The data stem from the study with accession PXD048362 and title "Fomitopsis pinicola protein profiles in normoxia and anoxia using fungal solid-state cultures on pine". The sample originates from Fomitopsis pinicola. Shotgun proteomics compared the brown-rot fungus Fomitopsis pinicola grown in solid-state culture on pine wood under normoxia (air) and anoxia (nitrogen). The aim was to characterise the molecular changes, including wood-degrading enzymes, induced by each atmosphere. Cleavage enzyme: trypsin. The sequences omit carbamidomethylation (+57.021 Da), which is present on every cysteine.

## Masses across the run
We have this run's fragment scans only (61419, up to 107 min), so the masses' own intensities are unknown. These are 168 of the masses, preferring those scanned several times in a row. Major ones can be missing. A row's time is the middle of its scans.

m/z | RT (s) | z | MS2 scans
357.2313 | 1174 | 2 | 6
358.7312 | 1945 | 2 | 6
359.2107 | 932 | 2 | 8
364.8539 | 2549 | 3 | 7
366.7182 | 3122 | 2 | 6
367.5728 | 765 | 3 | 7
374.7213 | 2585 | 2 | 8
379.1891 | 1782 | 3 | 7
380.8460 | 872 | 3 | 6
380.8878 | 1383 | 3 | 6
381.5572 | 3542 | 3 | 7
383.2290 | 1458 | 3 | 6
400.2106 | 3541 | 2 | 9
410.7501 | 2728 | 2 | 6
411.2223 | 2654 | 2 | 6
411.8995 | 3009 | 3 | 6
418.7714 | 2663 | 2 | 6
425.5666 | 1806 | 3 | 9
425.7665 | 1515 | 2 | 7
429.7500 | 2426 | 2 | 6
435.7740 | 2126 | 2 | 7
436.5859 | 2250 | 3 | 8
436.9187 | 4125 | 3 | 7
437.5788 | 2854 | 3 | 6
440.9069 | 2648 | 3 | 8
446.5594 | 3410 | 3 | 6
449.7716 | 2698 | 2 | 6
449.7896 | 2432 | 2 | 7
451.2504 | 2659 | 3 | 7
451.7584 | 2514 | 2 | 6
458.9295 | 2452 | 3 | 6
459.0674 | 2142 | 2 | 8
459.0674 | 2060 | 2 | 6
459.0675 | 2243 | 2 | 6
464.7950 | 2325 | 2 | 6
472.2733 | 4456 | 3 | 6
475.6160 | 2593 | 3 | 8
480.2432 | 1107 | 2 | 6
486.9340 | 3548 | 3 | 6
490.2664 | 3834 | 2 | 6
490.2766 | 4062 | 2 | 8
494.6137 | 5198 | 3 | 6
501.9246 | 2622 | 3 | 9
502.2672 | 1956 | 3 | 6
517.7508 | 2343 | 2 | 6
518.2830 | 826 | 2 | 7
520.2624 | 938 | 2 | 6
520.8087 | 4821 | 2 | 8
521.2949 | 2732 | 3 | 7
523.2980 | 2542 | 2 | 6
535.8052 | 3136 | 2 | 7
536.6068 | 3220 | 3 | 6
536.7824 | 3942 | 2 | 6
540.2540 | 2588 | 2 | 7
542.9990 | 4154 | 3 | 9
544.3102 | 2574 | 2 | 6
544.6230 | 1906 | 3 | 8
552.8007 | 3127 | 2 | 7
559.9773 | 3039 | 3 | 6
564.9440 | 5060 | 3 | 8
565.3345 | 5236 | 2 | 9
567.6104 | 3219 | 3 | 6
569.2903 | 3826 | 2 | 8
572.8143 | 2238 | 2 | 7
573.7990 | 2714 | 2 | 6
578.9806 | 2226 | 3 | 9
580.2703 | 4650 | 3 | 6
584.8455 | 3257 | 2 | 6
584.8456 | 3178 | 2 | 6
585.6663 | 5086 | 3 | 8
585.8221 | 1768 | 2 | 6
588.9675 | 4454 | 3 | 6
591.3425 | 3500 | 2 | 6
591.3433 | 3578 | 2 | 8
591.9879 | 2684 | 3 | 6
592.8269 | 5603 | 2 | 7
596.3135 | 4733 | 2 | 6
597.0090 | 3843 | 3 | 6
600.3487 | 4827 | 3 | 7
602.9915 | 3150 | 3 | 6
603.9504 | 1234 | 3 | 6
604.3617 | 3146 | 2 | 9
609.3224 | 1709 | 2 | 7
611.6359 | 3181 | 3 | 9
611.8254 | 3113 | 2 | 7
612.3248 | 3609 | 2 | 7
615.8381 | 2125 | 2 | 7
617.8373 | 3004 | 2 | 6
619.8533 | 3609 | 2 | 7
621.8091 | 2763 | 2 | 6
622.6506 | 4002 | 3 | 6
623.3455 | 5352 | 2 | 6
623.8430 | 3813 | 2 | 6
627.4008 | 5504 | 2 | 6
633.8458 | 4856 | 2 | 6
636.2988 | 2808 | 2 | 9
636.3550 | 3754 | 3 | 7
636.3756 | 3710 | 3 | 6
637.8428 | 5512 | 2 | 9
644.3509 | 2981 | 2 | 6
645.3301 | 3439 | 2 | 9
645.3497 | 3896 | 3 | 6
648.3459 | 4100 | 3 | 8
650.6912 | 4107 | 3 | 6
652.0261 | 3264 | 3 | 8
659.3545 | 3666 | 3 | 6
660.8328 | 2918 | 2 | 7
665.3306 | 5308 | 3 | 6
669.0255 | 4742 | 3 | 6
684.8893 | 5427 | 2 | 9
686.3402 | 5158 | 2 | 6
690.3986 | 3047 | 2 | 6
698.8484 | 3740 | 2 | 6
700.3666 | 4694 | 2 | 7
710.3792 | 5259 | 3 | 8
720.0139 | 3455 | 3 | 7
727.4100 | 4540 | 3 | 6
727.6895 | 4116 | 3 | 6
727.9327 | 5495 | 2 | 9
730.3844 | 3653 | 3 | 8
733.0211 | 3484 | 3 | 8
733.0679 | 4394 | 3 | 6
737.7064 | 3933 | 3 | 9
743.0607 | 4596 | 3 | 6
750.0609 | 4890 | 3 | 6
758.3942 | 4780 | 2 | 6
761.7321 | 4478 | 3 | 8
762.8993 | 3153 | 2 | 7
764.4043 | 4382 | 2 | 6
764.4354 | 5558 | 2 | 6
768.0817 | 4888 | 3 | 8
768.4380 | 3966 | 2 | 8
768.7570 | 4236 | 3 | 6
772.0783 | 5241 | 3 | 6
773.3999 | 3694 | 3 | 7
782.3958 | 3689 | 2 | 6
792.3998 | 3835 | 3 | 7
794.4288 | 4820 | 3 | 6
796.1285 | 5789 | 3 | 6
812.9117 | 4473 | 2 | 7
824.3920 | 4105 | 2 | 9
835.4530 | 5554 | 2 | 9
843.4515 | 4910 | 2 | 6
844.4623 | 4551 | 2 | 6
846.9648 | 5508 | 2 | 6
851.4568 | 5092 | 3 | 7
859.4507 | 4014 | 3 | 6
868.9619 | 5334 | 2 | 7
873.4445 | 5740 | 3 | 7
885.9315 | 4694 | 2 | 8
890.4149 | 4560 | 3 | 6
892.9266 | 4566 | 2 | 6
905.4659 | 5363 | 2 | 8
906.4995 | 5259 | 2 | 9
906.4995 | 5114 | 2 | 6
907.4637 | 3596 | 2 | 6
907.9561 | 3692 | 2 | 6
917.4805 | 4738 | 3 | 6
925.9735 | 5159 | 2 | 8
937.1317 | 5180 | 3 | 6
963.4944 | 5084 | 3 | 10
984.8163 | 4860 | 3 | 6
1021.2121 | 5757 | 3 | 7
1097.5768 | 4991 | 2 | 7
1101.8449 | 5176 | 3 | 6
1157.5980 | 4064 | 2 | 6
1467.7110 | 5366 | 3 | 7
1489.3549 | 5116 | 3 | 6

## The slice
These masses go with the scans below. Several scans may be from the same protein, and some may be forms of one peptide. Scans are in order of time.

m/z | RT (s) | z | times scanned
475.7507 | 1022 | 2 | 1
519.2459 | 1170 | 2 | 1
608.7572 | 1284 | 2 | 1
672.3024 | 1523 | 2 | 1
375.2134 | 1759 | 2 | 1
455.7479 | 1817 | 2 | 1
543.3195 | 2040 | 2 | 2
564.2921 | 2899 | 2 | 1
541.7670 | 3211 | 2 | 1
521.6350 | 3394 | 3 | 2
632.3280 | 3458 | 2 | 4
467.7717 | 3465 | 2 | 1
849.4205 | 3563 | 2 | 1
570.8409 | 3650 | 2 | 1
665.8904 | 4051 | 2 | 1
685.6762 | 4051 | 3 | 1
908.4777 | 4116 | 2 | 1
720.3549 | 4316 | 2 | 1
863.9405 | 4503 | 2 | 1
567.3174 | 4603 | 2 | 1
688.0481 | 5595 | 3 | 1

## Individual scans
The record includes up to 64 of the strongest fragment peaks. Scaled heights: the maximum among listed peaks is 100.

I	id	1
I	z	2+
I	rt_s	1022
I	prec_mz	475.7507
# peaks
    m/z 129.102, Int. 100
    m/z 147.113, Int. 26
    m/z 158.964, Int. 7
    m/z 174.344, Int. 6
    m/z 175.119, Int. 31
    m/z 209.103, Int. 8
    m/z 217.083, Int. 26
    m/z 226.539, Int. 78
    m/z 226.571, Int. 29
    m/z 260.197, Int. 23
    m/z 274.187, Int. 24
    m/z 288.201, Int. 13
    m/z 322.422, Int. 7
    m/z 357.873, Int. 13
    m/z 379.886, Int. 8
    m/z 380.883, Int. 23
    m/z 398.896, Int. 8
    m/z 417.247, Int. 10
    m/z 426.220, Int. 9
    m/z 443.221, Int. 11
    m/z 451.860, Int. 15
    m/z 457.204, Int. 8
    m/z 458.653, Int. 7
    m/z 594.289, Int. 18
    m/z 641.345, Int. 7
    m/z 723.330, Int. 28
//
Assignment: unidentified

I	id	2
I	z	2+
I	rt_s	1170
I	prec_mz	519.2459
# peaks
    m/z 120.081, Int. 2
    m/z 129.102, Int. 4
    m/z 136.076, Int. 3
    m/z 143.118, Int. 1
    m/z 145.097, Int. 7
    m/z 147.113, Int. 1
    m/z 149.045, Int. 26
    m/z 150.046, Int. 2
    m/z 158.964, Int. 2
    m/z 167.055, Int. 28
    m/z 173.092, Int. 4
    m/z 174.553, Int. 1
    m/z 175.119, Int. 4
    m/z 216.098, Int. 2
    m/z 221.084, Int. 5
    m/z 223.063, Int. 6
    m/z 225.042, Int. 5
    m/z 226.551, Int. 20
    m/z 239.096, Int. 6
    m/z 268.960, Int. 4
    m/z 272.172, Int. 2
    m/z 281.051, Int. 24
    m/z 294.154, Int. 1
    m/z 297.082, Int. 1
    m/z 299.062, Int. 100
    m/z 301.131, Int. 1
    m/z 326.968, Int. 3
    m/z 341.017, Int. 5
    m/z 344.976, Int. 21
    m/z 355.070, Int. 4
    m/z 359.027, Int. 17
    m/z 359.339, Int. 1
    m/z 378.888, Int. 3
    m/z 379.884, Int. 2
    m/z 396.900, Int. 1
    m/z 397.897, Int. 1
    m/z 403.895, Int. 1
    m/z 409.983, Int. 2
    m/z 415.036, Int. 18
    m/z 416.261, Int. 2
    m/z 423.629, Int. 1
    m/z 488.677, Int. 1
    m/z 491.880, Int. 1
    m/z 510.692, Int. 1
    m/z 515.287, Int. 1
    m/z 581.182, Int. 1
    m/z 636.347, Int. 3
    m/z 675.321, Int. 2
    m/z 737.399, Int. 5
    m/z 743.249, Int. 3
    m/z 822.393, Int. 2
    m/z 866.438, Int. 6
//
Assignment: SQFCAAPTR - 0.90
Peak annotations: y1 (175.119) | b2 (216.098) | y7 (822.393) | imm F (120.081) | y6 (675.321)
Looks chimeric with: TAETGYIQR [z=2] - b2 (173.092) | y3 (416.261) | y5 (636.347) | y6 (737.399) | y7 (866.438)

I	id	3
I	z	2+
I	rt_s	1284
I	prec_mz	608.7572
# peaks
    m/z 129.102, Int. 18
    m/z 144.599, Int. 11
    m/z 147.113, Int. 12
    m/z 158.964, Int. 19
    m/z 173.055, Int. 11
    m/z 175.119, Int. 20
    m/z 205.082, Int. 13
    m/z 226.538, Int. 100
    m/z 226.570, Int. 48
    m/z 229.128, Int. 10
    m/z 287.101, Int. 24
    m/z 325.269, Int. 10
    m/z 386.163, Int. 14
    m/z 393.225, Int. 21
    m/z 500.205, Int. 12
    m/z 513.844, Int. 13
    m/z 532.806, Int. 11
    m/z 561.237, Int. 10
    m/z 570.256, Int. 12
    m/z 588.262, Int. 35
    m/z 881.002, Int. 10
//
Assignment: DGNVDQPGTQDA - 0.90
Peak annotations: y6 (588.262) | b3 (287.101) | b4 (386.163) | y2 (205.082) | y6-H2O (570.256) | b2 (173.055)

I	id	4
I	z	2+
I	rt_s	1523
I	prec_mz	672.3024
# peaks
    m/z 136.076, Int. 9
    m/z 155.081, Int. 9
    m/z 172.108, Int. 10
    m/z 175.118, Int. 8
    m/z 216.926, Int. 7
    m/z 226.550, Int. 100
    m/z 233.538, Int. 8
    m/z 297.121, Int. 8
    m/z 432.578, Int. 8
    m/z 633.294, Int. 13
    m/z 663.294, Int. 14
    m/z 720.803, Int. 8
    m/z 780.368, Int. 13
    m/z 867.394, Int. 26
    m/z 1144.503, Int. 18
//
Assignment: QAGGYSFEGSNAR - 0.90
Peak annotations: y8 (867.394) | y11 (1144.503) | p-H2O^2 (663.294) | y7 (780.368) | y6 (633.294) | a2 (172.108) | imm Y (136.076) | b4-NH3 (297.121) | y1 (175.118)

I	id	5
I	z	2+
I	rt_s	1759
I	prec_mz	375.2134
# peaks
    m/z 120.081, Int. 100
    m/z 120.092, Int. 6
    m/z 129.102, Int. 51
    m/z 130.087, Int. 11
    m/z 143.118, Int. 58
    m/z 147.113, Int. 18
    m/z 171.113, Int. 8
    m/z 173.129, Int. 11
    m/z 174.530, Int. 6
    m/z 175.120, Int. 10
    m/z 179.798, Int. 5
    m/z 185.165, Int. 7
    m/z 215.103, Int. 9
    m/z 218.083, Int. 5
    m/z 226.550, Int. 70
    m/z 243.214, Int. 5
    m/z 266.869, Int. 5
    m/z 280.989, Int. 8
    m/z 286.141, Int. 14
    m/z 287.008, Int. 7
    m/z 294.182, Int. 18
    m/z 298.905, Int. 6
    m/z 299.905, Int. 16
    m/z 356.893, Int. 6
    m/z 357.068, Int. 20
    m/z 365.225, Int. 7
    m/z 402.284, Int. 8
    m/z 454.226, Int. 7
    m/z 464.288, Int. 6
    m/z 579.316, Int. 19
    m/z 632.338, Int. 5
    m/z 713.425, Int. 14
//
Assignment: AVDVAFK - 0.80
Peak annotations: imm F (120.081) | a2 (143.118) | y1-H2O (129.102) | y5 (579.316) | y2 (294.182) | y1 (147.113) | b3 (286.141) | y1-NH3 (130.087) | int VD (215.103) | b2 (171.113) | y4 (464.288)

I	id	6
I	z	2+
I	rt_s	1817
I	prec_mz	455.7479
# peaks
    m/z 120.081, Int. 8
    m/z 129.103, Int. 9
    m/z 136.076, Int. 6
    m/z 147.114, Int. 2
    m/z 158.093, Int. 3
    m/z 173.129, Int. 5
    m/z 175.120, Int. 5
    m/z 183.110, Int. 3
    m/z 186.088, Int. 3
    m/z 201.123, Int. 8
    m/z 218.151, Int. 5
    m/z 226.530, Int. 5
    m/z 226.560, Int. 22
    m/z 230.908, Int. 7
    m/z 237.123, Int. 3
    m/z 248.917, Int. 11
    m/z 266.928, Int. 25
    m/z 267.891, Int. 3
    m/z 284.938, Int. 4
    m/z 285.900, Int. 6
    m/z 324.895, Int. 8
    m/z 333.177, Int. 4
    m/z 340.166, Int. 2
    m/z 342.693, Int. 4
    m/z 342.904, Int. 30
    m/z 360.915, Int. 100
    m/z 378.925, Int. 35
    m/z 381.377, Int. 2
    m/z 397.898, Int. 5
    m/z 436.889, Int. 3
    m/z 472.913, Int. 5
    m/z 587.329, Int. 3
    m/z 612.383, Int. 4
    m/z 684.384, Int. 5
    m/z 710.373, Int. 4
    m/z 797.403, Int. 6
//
Assignment: LSTYLDAK - 0.90
Peak annotations: y1-H2O (129.103) | b2 (201.123) | imm Y (136.076) | y7 (797.403) | y2 (218.151) | a2 (173.129) | y3 (333.177) | y6 (710.373) | b2-H2O (183.110) | y1 (147.114)

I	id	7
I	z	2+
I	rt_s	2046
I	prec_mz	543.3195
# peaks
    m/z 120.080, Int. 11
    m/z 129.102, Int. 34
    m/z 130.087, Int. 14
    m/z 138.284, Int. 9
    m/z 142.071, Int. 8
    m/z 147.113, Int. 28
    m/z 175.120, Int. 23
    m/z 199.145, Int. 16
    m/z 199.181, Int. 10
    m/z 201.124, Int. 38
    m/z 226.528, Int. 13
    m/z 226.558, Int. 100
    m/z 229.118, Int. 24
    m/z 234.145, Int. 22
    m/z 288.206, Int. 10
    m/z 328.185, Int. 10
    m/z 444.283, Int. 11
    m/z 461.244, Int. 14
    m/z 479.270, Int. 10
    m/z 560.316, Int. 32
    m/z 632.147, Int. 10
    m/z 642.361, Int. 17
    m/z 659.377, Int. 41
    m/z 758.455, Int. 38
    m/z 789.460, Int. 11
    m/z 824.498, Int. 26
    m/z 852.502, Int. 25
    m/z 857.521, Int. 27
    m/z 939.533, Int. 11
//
Assignment: EVVVVVTGQR - 0.99
Peak annotations: y6 (659.377) | a2 (201.124) | y7 (758.455) | y5 (560.316) | y8 (857.521) | b2 (229.118) | y1 (175.120) | y6-NH3 (642.361) | int VV (199.145) | y4 (461.244) | b3 (328.185)

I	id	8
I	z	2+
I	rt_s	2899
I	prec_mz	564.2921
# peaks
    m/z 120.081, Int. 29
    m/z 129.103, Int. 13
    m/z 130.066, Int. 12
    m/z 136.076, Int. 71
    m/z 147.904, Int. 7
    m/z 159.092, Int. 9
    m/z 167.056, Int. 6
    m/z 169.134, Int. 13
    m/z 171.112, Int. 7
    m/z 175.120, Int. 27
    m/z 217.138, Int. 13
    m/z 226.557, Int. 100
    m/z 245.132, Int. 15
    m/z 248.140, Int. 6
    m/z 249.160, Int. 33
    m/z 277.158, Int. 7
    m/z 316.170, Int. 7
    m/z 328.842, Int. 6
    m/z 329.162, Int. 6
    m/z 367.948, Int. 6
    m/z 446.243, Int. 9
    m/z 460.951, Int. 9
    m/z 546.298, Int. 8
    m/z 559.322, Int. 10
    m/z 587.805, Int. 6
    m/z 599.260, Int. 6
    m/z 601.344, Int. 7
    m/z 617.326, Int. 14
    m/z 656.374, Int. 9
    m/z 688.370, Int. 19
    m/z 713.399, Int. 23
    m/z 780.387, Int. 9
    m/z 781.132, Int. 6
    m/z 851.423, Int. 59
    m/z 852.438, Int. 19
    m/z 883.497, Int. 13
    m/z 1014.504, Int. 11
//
Assignment: LYYELAAER - 0.90
Peak annotations: imm Y (136.076) | y7 (851.423) | a2 (249.160) | y1 (175.120) | y6 (688.370) | y8 (1014.504) | y5 (559.322) | y4 (446.243) | b2 (277.158)

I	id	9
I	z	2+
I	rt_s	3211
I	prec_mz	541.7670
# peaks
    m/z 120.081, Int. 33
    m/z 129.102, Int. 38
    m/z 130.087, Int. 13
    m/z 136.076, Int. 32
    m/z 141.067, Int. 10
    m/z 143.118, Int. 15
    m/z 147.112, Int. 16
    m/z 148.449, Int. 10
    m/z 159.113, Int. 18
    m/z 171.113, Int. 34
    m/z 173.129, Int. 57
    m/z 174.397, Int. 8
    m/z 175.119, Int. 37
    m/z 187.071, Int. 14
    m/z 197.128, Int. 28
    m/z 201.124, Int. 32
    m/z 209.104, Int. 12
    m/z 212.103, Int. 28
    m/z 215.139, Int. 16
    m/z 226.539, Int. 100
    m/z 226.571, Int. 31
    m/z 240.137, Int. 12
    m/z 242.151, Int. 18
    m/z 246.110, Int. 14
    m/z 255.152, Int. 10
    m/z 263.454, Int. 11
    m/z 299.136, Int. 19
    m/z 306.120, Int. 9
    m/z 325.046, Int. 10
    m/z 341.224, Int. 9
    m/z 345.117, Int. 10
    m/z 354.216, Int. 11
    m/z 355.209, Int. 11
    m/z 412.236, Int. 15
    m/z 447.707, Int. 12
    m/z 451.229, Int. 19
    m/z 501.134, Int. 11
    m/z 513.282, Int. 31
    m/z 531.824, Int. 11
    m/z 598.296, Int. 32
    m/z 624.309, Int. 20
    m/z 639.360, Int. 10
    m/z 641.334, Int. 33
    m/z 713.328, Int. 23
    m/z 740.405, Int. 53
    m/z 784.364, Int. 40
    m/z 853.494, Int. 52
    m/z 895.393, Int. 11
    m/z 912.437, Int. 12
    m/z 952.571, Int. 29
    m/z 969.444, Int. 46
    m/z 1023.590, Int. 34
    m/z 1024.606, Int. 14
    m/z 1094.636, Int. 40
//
Assignment: LGQADFFER - 0.99
Peak annotations: y8 (969.444) | y6 (784.364) | y1 (175.119) | b2 (171.113) | imm F (120.081) | y4 (598.296) | y5 (713.328) | y3 (451.229) | a2 (143.118) | y7-H2O^2 (447.707) | y7-NH3 (895.393)
Looks chimeric with: LSGTAVAAVLVQTGHAK [z=3] - y1 (147.112) | b2 (201.124) | y3 (355.209) | y5 (513.282) | y6 (641.334) | y7 (740.405) | y8 (853.494) | y10 (1023.590) | y11 (1094.636)

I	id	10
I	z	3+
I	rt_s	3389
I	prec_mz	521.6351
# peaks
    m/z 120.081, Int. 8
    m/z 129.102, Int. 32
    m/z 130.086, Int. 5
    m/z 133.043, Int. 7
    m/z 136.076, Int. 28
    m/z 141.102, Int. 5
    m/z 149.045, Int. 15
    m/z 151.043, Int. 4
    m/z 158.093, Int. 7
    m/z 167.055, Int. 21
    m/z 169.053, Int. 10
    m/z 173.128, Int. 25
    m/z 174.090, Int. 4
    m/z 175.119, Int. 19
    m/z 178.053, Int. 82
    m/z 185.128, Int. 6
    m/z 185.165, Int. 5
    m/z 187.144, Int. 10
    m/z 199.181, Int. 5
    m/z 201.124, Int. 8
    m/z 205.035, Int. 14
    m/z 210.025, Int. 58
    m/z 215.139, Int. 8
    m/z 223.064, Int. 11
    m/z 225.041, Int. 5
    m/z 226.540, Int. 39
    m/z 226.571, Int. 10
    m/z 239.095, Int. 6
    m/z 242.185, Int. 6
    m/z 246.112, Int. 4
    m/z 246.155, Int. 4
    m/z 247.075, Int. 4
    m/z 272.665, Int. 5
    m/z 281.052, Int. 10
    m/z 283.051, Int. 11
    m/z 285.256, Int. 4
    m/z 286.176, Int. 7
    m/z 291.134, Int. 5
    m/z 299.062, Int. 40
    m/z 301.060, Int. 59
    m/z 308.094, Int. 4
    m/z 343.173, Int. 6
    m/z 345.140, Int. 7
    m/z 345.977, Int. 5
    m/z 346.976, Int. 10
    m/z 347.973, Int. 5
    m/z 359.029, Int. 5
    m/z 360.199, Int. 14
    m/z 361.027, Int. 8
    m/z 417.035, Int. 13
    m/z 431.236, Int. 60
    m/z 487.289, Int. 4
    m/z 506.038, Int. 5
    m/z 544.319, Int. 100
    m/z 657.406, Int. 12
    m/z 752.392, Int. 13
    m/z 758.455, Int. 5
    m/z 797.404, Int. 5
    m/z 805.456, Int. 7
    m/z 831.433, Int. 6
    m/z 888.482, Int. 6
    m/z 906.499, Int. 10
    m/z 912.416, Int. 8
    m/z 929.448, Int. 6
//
Assignment: IKTLAYDTILANAR - 0.99
Peak annotations: y5 (544.319) | y4 (431.236) | imm Y (136.076) | y1 (175.119) | y3 (360.199) | y6 (657.406) | b8 (906.499) | y1-NH3 (158.093) | b7 (805.456) | int TLA (286.176) | y3-NH3 (343.173) | b2 (242.185) | b8-H2O (888.482) | y5^2 (272.665) | y7 (758.455) | y2 (246.155)

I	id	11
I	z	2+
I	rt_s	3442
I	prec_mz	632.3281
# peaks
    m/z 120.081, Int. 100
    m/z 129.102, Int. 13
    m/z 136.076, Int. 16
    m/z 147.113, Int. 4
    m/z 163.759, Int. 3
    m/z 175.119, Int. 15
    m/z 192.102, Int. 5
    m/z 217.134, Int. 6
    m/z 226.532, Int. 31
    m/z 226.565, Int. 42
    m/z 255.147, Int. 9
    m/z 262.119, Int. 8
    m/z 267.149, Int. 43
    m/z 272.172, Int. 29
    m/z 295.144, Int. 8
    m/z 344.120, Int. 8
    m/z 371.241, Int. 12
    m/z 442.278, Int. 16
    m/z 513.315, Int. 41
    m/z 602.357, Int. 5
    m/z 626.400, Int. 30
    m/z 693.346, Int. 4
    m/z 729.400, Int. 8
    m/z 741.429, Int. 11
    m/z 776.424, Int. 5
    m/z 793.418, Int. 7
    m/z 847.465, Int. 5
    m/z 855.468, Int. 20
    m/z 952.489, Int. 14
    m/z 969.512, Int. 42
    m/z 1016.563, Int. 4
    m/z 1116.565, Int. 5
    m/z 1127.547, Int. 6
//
Assignment: FFNNDIAAVPR - 0.99
Peak annotations: imm F (120.081) | a2 (267.149) | y9 (969.512) | y5 (513.315) | y6 (626.400) | y2 (272.172) | y8 (855.468) | y4 (442.278) | y1 (175.119) | y9-NH3 (952.489) | y3 (371.241) | y7 (741.429) | y2-NH3 (255.147) | int NND (344.120) | b2 (295.144) | int FN (262.119)

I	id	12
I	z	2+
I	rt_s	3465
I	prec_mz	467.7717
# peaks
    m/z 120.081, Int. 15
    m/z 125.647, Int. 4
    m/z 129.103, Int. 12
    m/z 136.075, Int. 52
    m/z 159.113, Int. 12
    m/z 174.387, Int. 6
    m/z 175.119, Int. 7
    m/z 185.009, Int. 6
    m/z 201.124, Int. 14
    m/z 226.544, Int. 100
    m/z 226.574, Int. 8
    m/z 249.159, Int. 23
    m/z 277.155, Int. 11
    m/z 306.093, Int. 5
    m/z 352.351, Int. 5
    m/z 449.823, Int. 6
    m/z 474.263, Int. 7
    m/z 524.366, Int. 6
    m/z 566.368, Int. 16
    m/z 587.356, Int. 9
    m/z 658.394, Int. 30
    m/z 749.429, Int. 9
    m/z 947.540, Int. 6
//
Assignment: YLALELGR - 0.85
Peak annotations: imm Y (136.075) | y6 (658.394) | a2 (249.159) | b2 (277.155) | y5 (587.356) | y4 (474.263) | y1 (175.119)

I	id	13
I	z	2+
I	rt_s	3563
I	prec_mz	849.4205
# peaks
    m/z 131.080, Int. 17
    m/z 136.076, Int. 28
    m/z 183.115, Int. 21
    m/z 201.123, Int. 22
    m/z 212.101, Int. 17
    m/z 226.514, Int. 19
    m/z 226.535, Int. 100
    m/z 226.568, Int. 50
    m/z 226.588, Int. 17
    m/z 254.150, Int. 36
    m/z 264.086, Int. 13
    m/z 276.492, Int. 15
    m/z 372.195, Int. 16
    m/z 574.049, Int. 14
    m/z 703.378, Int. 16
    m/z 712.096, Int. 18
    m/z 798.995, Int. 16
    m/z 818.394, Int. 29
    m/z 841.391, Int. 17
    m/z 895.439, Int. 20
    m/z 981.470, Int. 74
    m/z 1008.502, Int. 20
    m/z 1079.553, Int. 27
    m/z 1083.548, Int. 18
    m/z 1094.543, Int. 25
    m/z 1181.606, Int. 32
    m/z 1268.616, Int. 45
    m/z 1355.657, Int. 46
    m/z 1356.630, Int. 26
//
Assignment: LSAASSSLYDLEANTR - 0.90
Peak annotations: y8 (981.470) | y12 (1355.657) | y11 (1268.616) | b3-H2O (254.150) | y7 (818.394) | imm Y (136.076) | y9 (1094.543) | b2 (201.123) | b2-H2O (183.115) | y6 (703.378) | y3-H2O (372.195)

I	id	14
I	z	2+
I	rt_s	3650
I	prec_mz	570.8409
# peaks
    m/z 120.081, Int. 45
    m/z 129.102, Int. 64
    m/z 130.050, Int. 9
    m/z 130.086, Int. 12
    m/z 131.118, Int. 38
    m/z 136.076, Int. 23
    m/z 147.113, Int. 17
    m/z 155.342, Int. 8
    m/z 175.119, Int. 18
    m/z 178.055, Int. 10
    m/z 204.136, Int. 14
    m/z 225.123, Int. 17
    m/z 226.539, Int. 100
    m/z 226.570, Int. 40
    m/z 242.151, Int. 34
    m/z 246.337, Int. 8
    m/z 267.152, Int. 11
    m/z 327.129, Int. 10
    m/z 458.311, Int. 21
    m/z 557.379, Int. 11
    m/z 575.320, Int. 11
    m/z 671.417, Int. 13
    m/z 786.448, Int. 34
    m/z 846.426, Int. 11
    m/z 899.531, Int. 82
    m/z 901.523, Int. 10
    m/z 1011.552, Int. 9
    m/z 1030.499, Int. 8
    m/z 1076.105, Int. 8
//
Assignment: LQLDNVALVR - 0.99
Peak annotations: y8 (899.531) | b2 (242.151) | y7 (786.448) | y4 (458.311) | y1 (175.119) | b2-NH3 (225.123) | y6 (671.417) | y5 (557.379)

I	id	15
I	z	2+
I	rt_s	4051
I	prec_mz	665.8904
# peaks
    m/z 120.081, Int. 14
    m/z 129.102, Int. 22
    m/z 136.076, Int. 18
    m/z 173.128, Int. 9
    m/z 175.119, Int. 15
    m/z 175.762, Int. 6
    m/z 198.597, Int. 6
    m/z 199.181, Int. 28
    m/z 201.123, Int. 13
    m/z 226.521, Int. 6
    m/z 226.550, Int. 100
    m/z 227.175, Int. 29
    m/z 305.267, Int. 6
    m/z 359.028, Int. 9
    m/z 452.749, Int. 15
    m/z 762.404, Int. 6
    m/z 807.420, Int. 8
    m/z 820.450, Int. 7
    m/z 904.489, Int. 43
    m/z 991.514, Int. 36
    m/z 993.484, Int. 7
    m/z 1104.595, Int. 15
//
Assignment: LLISPTSPTFVR - 0.90
Peak annotations: y8 (904.489) | y9 (991.514) | b2 (227.175) | a2 (199.181) | y8^2 (452.749) | y10 (1104.595) | y1 (175.119) | imm F (120.081) | int IS (201.123) | int IS-CO (173.128)

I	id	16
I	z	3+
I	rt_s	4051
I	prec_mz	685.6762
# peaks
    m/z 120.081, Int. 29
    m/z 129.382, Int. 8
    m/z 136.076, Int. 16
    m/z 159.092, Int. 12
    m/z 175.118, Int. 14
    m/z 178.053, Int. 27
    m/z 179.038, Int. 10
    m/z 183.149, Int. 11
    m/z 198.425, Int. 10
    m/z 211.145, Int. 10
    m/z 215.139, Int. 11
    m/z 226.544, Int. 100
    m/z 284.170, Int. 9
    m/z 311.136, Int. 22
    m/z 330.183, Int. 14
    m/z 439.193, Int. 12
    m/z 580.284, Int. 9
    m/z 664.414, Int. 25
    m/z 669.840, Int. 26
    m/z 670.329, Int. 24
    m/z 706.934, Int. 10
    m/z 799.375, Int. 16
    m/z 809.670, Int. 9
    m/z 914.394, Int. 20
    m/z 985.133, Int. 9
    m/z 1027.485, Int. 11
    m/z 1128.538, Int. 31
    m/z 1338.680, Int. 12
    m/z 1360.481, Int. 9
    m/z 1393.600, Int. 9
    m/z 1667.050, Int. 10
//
Assignment: EAQQIFPITLDESGHVDR - 0.90
Peak annotations: y10 (1128.538) | imm F (120.081) | y12^2 (669.840) | y6 (670.329) | b3-H2O (311.136) | y8 (914.394) | y7 (799.375) | y1 (175.118) | b4-H2O (439.193) | y12 (1338.680) | y9 (1027.485)

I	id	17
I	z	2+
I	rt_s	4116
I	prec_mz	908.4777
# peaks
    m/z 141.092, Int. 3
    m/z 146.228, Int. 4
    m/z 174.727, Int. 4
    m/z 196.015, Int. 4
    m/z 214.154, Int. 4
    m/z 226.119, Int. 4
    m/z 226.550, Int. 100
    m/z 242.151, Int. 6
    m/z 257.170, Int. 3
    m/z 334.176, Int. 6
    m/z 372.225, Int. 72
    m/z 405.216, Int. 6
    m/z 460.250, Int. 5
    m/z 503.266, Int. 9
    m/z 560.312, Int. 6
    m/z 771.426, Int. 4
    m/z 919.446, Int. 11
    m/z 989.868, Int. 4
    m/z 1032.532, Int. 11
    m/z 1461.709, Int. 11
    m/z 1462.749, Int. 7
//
Assignment: QLISENVLTEEAATAAR - 0.90
Peak annotations: y10 (1032.532) | y14 (1461.709) | y9 (919.446) | b2 (242.151) | y6 (560.312) | a2 (214.154)

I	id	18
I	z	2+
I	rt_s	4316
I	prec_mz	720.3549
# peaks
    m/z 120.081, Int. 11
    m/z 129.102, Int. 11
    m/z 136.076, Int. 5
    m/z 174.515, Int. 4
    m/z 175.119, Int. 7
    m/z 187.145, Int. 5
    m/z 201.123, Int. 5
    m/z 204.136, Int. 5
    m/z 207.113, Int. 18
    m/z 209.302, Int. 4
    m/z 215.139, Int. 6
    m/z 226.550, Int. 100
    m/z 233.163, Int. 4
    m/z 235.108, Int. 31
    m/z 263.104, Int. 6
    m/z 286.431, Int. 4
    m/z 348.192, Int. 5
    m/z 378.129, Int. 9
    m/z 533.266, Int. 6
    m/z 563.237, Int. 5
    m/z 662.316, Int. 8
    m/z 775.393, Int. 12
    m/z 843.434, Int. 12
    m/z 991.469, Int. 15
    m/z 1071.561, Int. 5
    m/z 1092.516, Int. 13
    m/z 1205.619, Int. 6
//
Assignment: SFLTSELEAAESR - 0.99
Peak annotations: b2 (235.108) | a2 (207.113) | y9 (991.469) | y10 (1092.516) | y7 (775.393) | imm F (120.081) | y6 (662.316) | y1 (175.119) | y5 (533.266) | int LT (215.139) | b3 (348.192) | int LT-CO (187.145)

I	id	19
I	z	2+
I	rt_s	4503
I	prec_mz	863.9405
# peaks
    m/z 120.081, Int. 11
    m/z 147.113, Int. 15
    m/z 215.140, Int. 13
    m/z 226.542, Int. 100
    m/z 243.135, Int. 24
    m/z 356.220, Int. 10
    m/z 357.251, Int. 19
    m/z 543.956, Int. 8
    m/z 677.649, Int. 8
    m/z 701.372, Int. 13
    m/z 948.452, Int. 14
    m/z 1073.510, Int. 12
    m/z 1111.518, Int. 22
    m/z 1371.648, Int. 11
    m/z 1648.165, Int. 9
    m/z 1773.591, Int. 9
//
Assignment: ELIFIYSCPSSSPVK - 0.90
Peak annotations: b2 (243.135) | y10 (1111.518) | y1 (147.113) | y9 (948.452) | y7 (701.372) | a2 (215.140) | y12 (1371.648) | imm F (120.081) | b3 (356.220)

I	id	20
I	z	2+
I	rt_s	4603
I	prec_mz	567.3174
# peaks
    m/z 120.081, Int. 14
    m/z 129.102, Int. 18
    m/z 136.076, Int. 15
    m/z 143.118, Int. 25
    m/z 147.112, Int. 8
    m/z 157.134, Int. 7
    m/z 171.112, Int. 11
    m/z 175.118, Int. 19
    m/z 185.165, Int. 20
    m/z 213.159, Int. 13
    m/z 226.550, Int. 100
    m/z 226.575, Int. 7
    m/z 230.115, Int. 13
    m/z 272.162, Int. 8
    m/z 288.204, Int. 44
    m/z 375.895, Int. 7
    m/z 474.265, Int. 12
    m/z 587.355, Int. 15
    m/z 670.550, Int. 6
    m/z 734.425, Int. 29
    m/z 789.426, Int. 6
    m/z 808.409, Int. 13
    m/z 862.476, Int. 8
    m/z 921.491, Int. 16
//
Assignment: GLTQFIADIR - 0.99
Peak annotations: y2 (288.204) | y6 (734.425) | a2 (143.118) | y1 (175.118) | y5 (587.355) | imm F (120.081) | int TQ (230.115) | y4 (474.265) | b2 (171.112) | y7 (862.476) | b3 (272.162)

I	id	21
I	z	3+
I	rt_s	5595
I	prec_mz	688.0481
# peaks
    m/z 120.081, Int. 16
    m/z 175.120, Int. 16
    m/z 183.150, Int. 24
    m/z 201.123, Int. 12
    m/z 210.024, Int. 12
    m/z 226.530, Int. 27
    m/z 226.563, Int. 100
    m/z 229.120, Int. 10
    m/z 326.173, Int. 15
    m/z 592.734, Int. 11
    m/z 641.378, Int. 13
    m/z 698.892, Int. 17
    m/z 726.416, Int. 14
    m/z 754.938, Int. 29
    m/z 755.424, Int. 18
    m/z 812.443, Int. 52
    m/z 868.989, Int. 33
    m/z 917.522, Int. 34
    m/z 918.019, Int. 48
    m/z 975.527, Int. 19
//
Assignment: IDPLDLLQREEVAALNPR - 0.90
Peak annotations: y14^2 (812.443) | y16^2 isotope (918.019) | y16^2 (917.522) | y15^2 (868.989) | y13^2 (754.938) | y1 (175.120) | b3 (326.173) | y6 (641.378) | a2 (201.123) | b2 (229.120)

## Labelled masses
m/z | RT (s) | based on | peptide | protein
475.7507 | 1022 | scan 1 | unknown | -
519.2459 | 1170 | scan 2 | SQFCAAPTR | AP-2 complex subunit alpha (S8FSY9)
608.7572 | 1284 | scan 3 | DGNVDQPGTQDA | Glucosamine-6-phosphate isomerase (S8E2D5)
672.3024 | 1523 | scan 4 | QAGGYSFEGSNAR | ADF-H domain-containing protein (S8FY92)
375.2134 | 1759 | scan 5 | AVDVAFK (uncertain) | Transketolase-like pyrimidine-binding domain-containing protein (S8EC30), if the peptide is right
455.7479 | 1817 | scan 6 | LSTYLDAK | ADF-H domain-containing protein (S8FY92)
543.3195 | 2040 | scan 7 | EVVVVVTGQR | Glucosamine-6-phosphate isomerase (S8E2D5)
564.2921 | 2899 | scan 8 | LYYELAAER | Transketolase-like pyrimidine-binding domain-containing protein (S8EC30)
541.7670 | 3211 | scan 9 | LGQADFFER | AP-2 complex subunit alpha (S8FSY9)
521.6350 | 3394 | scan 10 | IKTLAYDTILANAR | Glucosamine-6-phosphate isomerase (S8E2D5)
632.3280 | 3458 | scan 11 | FFNNDIAAVPR | Glucosamine-6-phosphate isomerase (S8E2D5)
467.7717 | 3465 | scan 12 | YLALELGR | ADF-H domain-containing protein (S8FY92)
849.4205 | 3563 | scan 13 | LSAASSSLYDLEANTR | Transketolase-like pyrimidine-binding domain-containing protein (S8EC30)
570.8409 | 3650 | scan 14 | LQLDNVALVR | Transketolase-like pyrimidine-binding domain-containing protein (S8EC30)
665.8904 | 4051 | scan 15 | LLISPTSPTFVR | AP-2 complex subunit alpha (S8FSY9)
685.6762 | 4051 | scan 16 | EAQQIFPITLDESGHVDR | AP-2 complex subunit alpha (S8FSY9)
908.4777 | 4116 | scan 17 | QLISENVLTEEAATAAR | Transketolase-like pyrimidine-binding domain-containing protein (S8EC30)
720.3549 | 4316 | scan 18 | SFLTSELEAAESR | Transketolase-like pyrimidine-binding domain-containing protein (S8EC30)
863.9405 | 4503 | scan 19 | ELIFIYSCPSSSPVK | ADF-H domain-containing protein (S8FY92)
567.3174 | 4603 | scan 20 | GLTQFIADIR | AP-2 complex subunit alpha (S8FSY9)
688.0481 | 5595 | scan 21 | IDPLDLLQREEVAALNPR | Transketolase-like pyrimidine-binding domain-containing protein (S8EC30)

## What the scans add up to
- Scans 2, 9, 15, 16 and 20: 5 peptides of AP-2 complex subunit alpha (FOMPIDRAFT_135149, S8FSY9, Fomitopsis schrenkii). These scans cover residues 7-16, 148-159, 520-528, 824-832 and 842-859 of its 942 residues.
- Scans 3, 7, 10 and 11: 4 peptides of Glucosamine-6-phosphate isomerase (FOMPIDRAFT_1031964, S8E2D5, Fomitopsis schrenkii). These scans cover residues 159-183, 198-207 and 275-286 of its 286 residues.
- Scans 4, 6, 12 and 19: 4 peptides of ADF-H domain-containing protein (FOMPIDRAFT_1039320, S8FY92, Fomitopsis schrenkii). These scans cover residues 160-172, 254-268, 278-285 and 314-321 of its 350 residues.
- Scans 8, 13, 14, 17, 18 and 21: 6 peptides of Transketolase-like pyrimidine-binding domain-containing protein (FOMPIDRAFT_1029469, S8EC30, Fomitopsis schrenkii). These scans cover residues 88-105, 497-513, 518-530, 808-823, 848-856 and 859-868 of its 960 residues. Scan 5 may belong here too.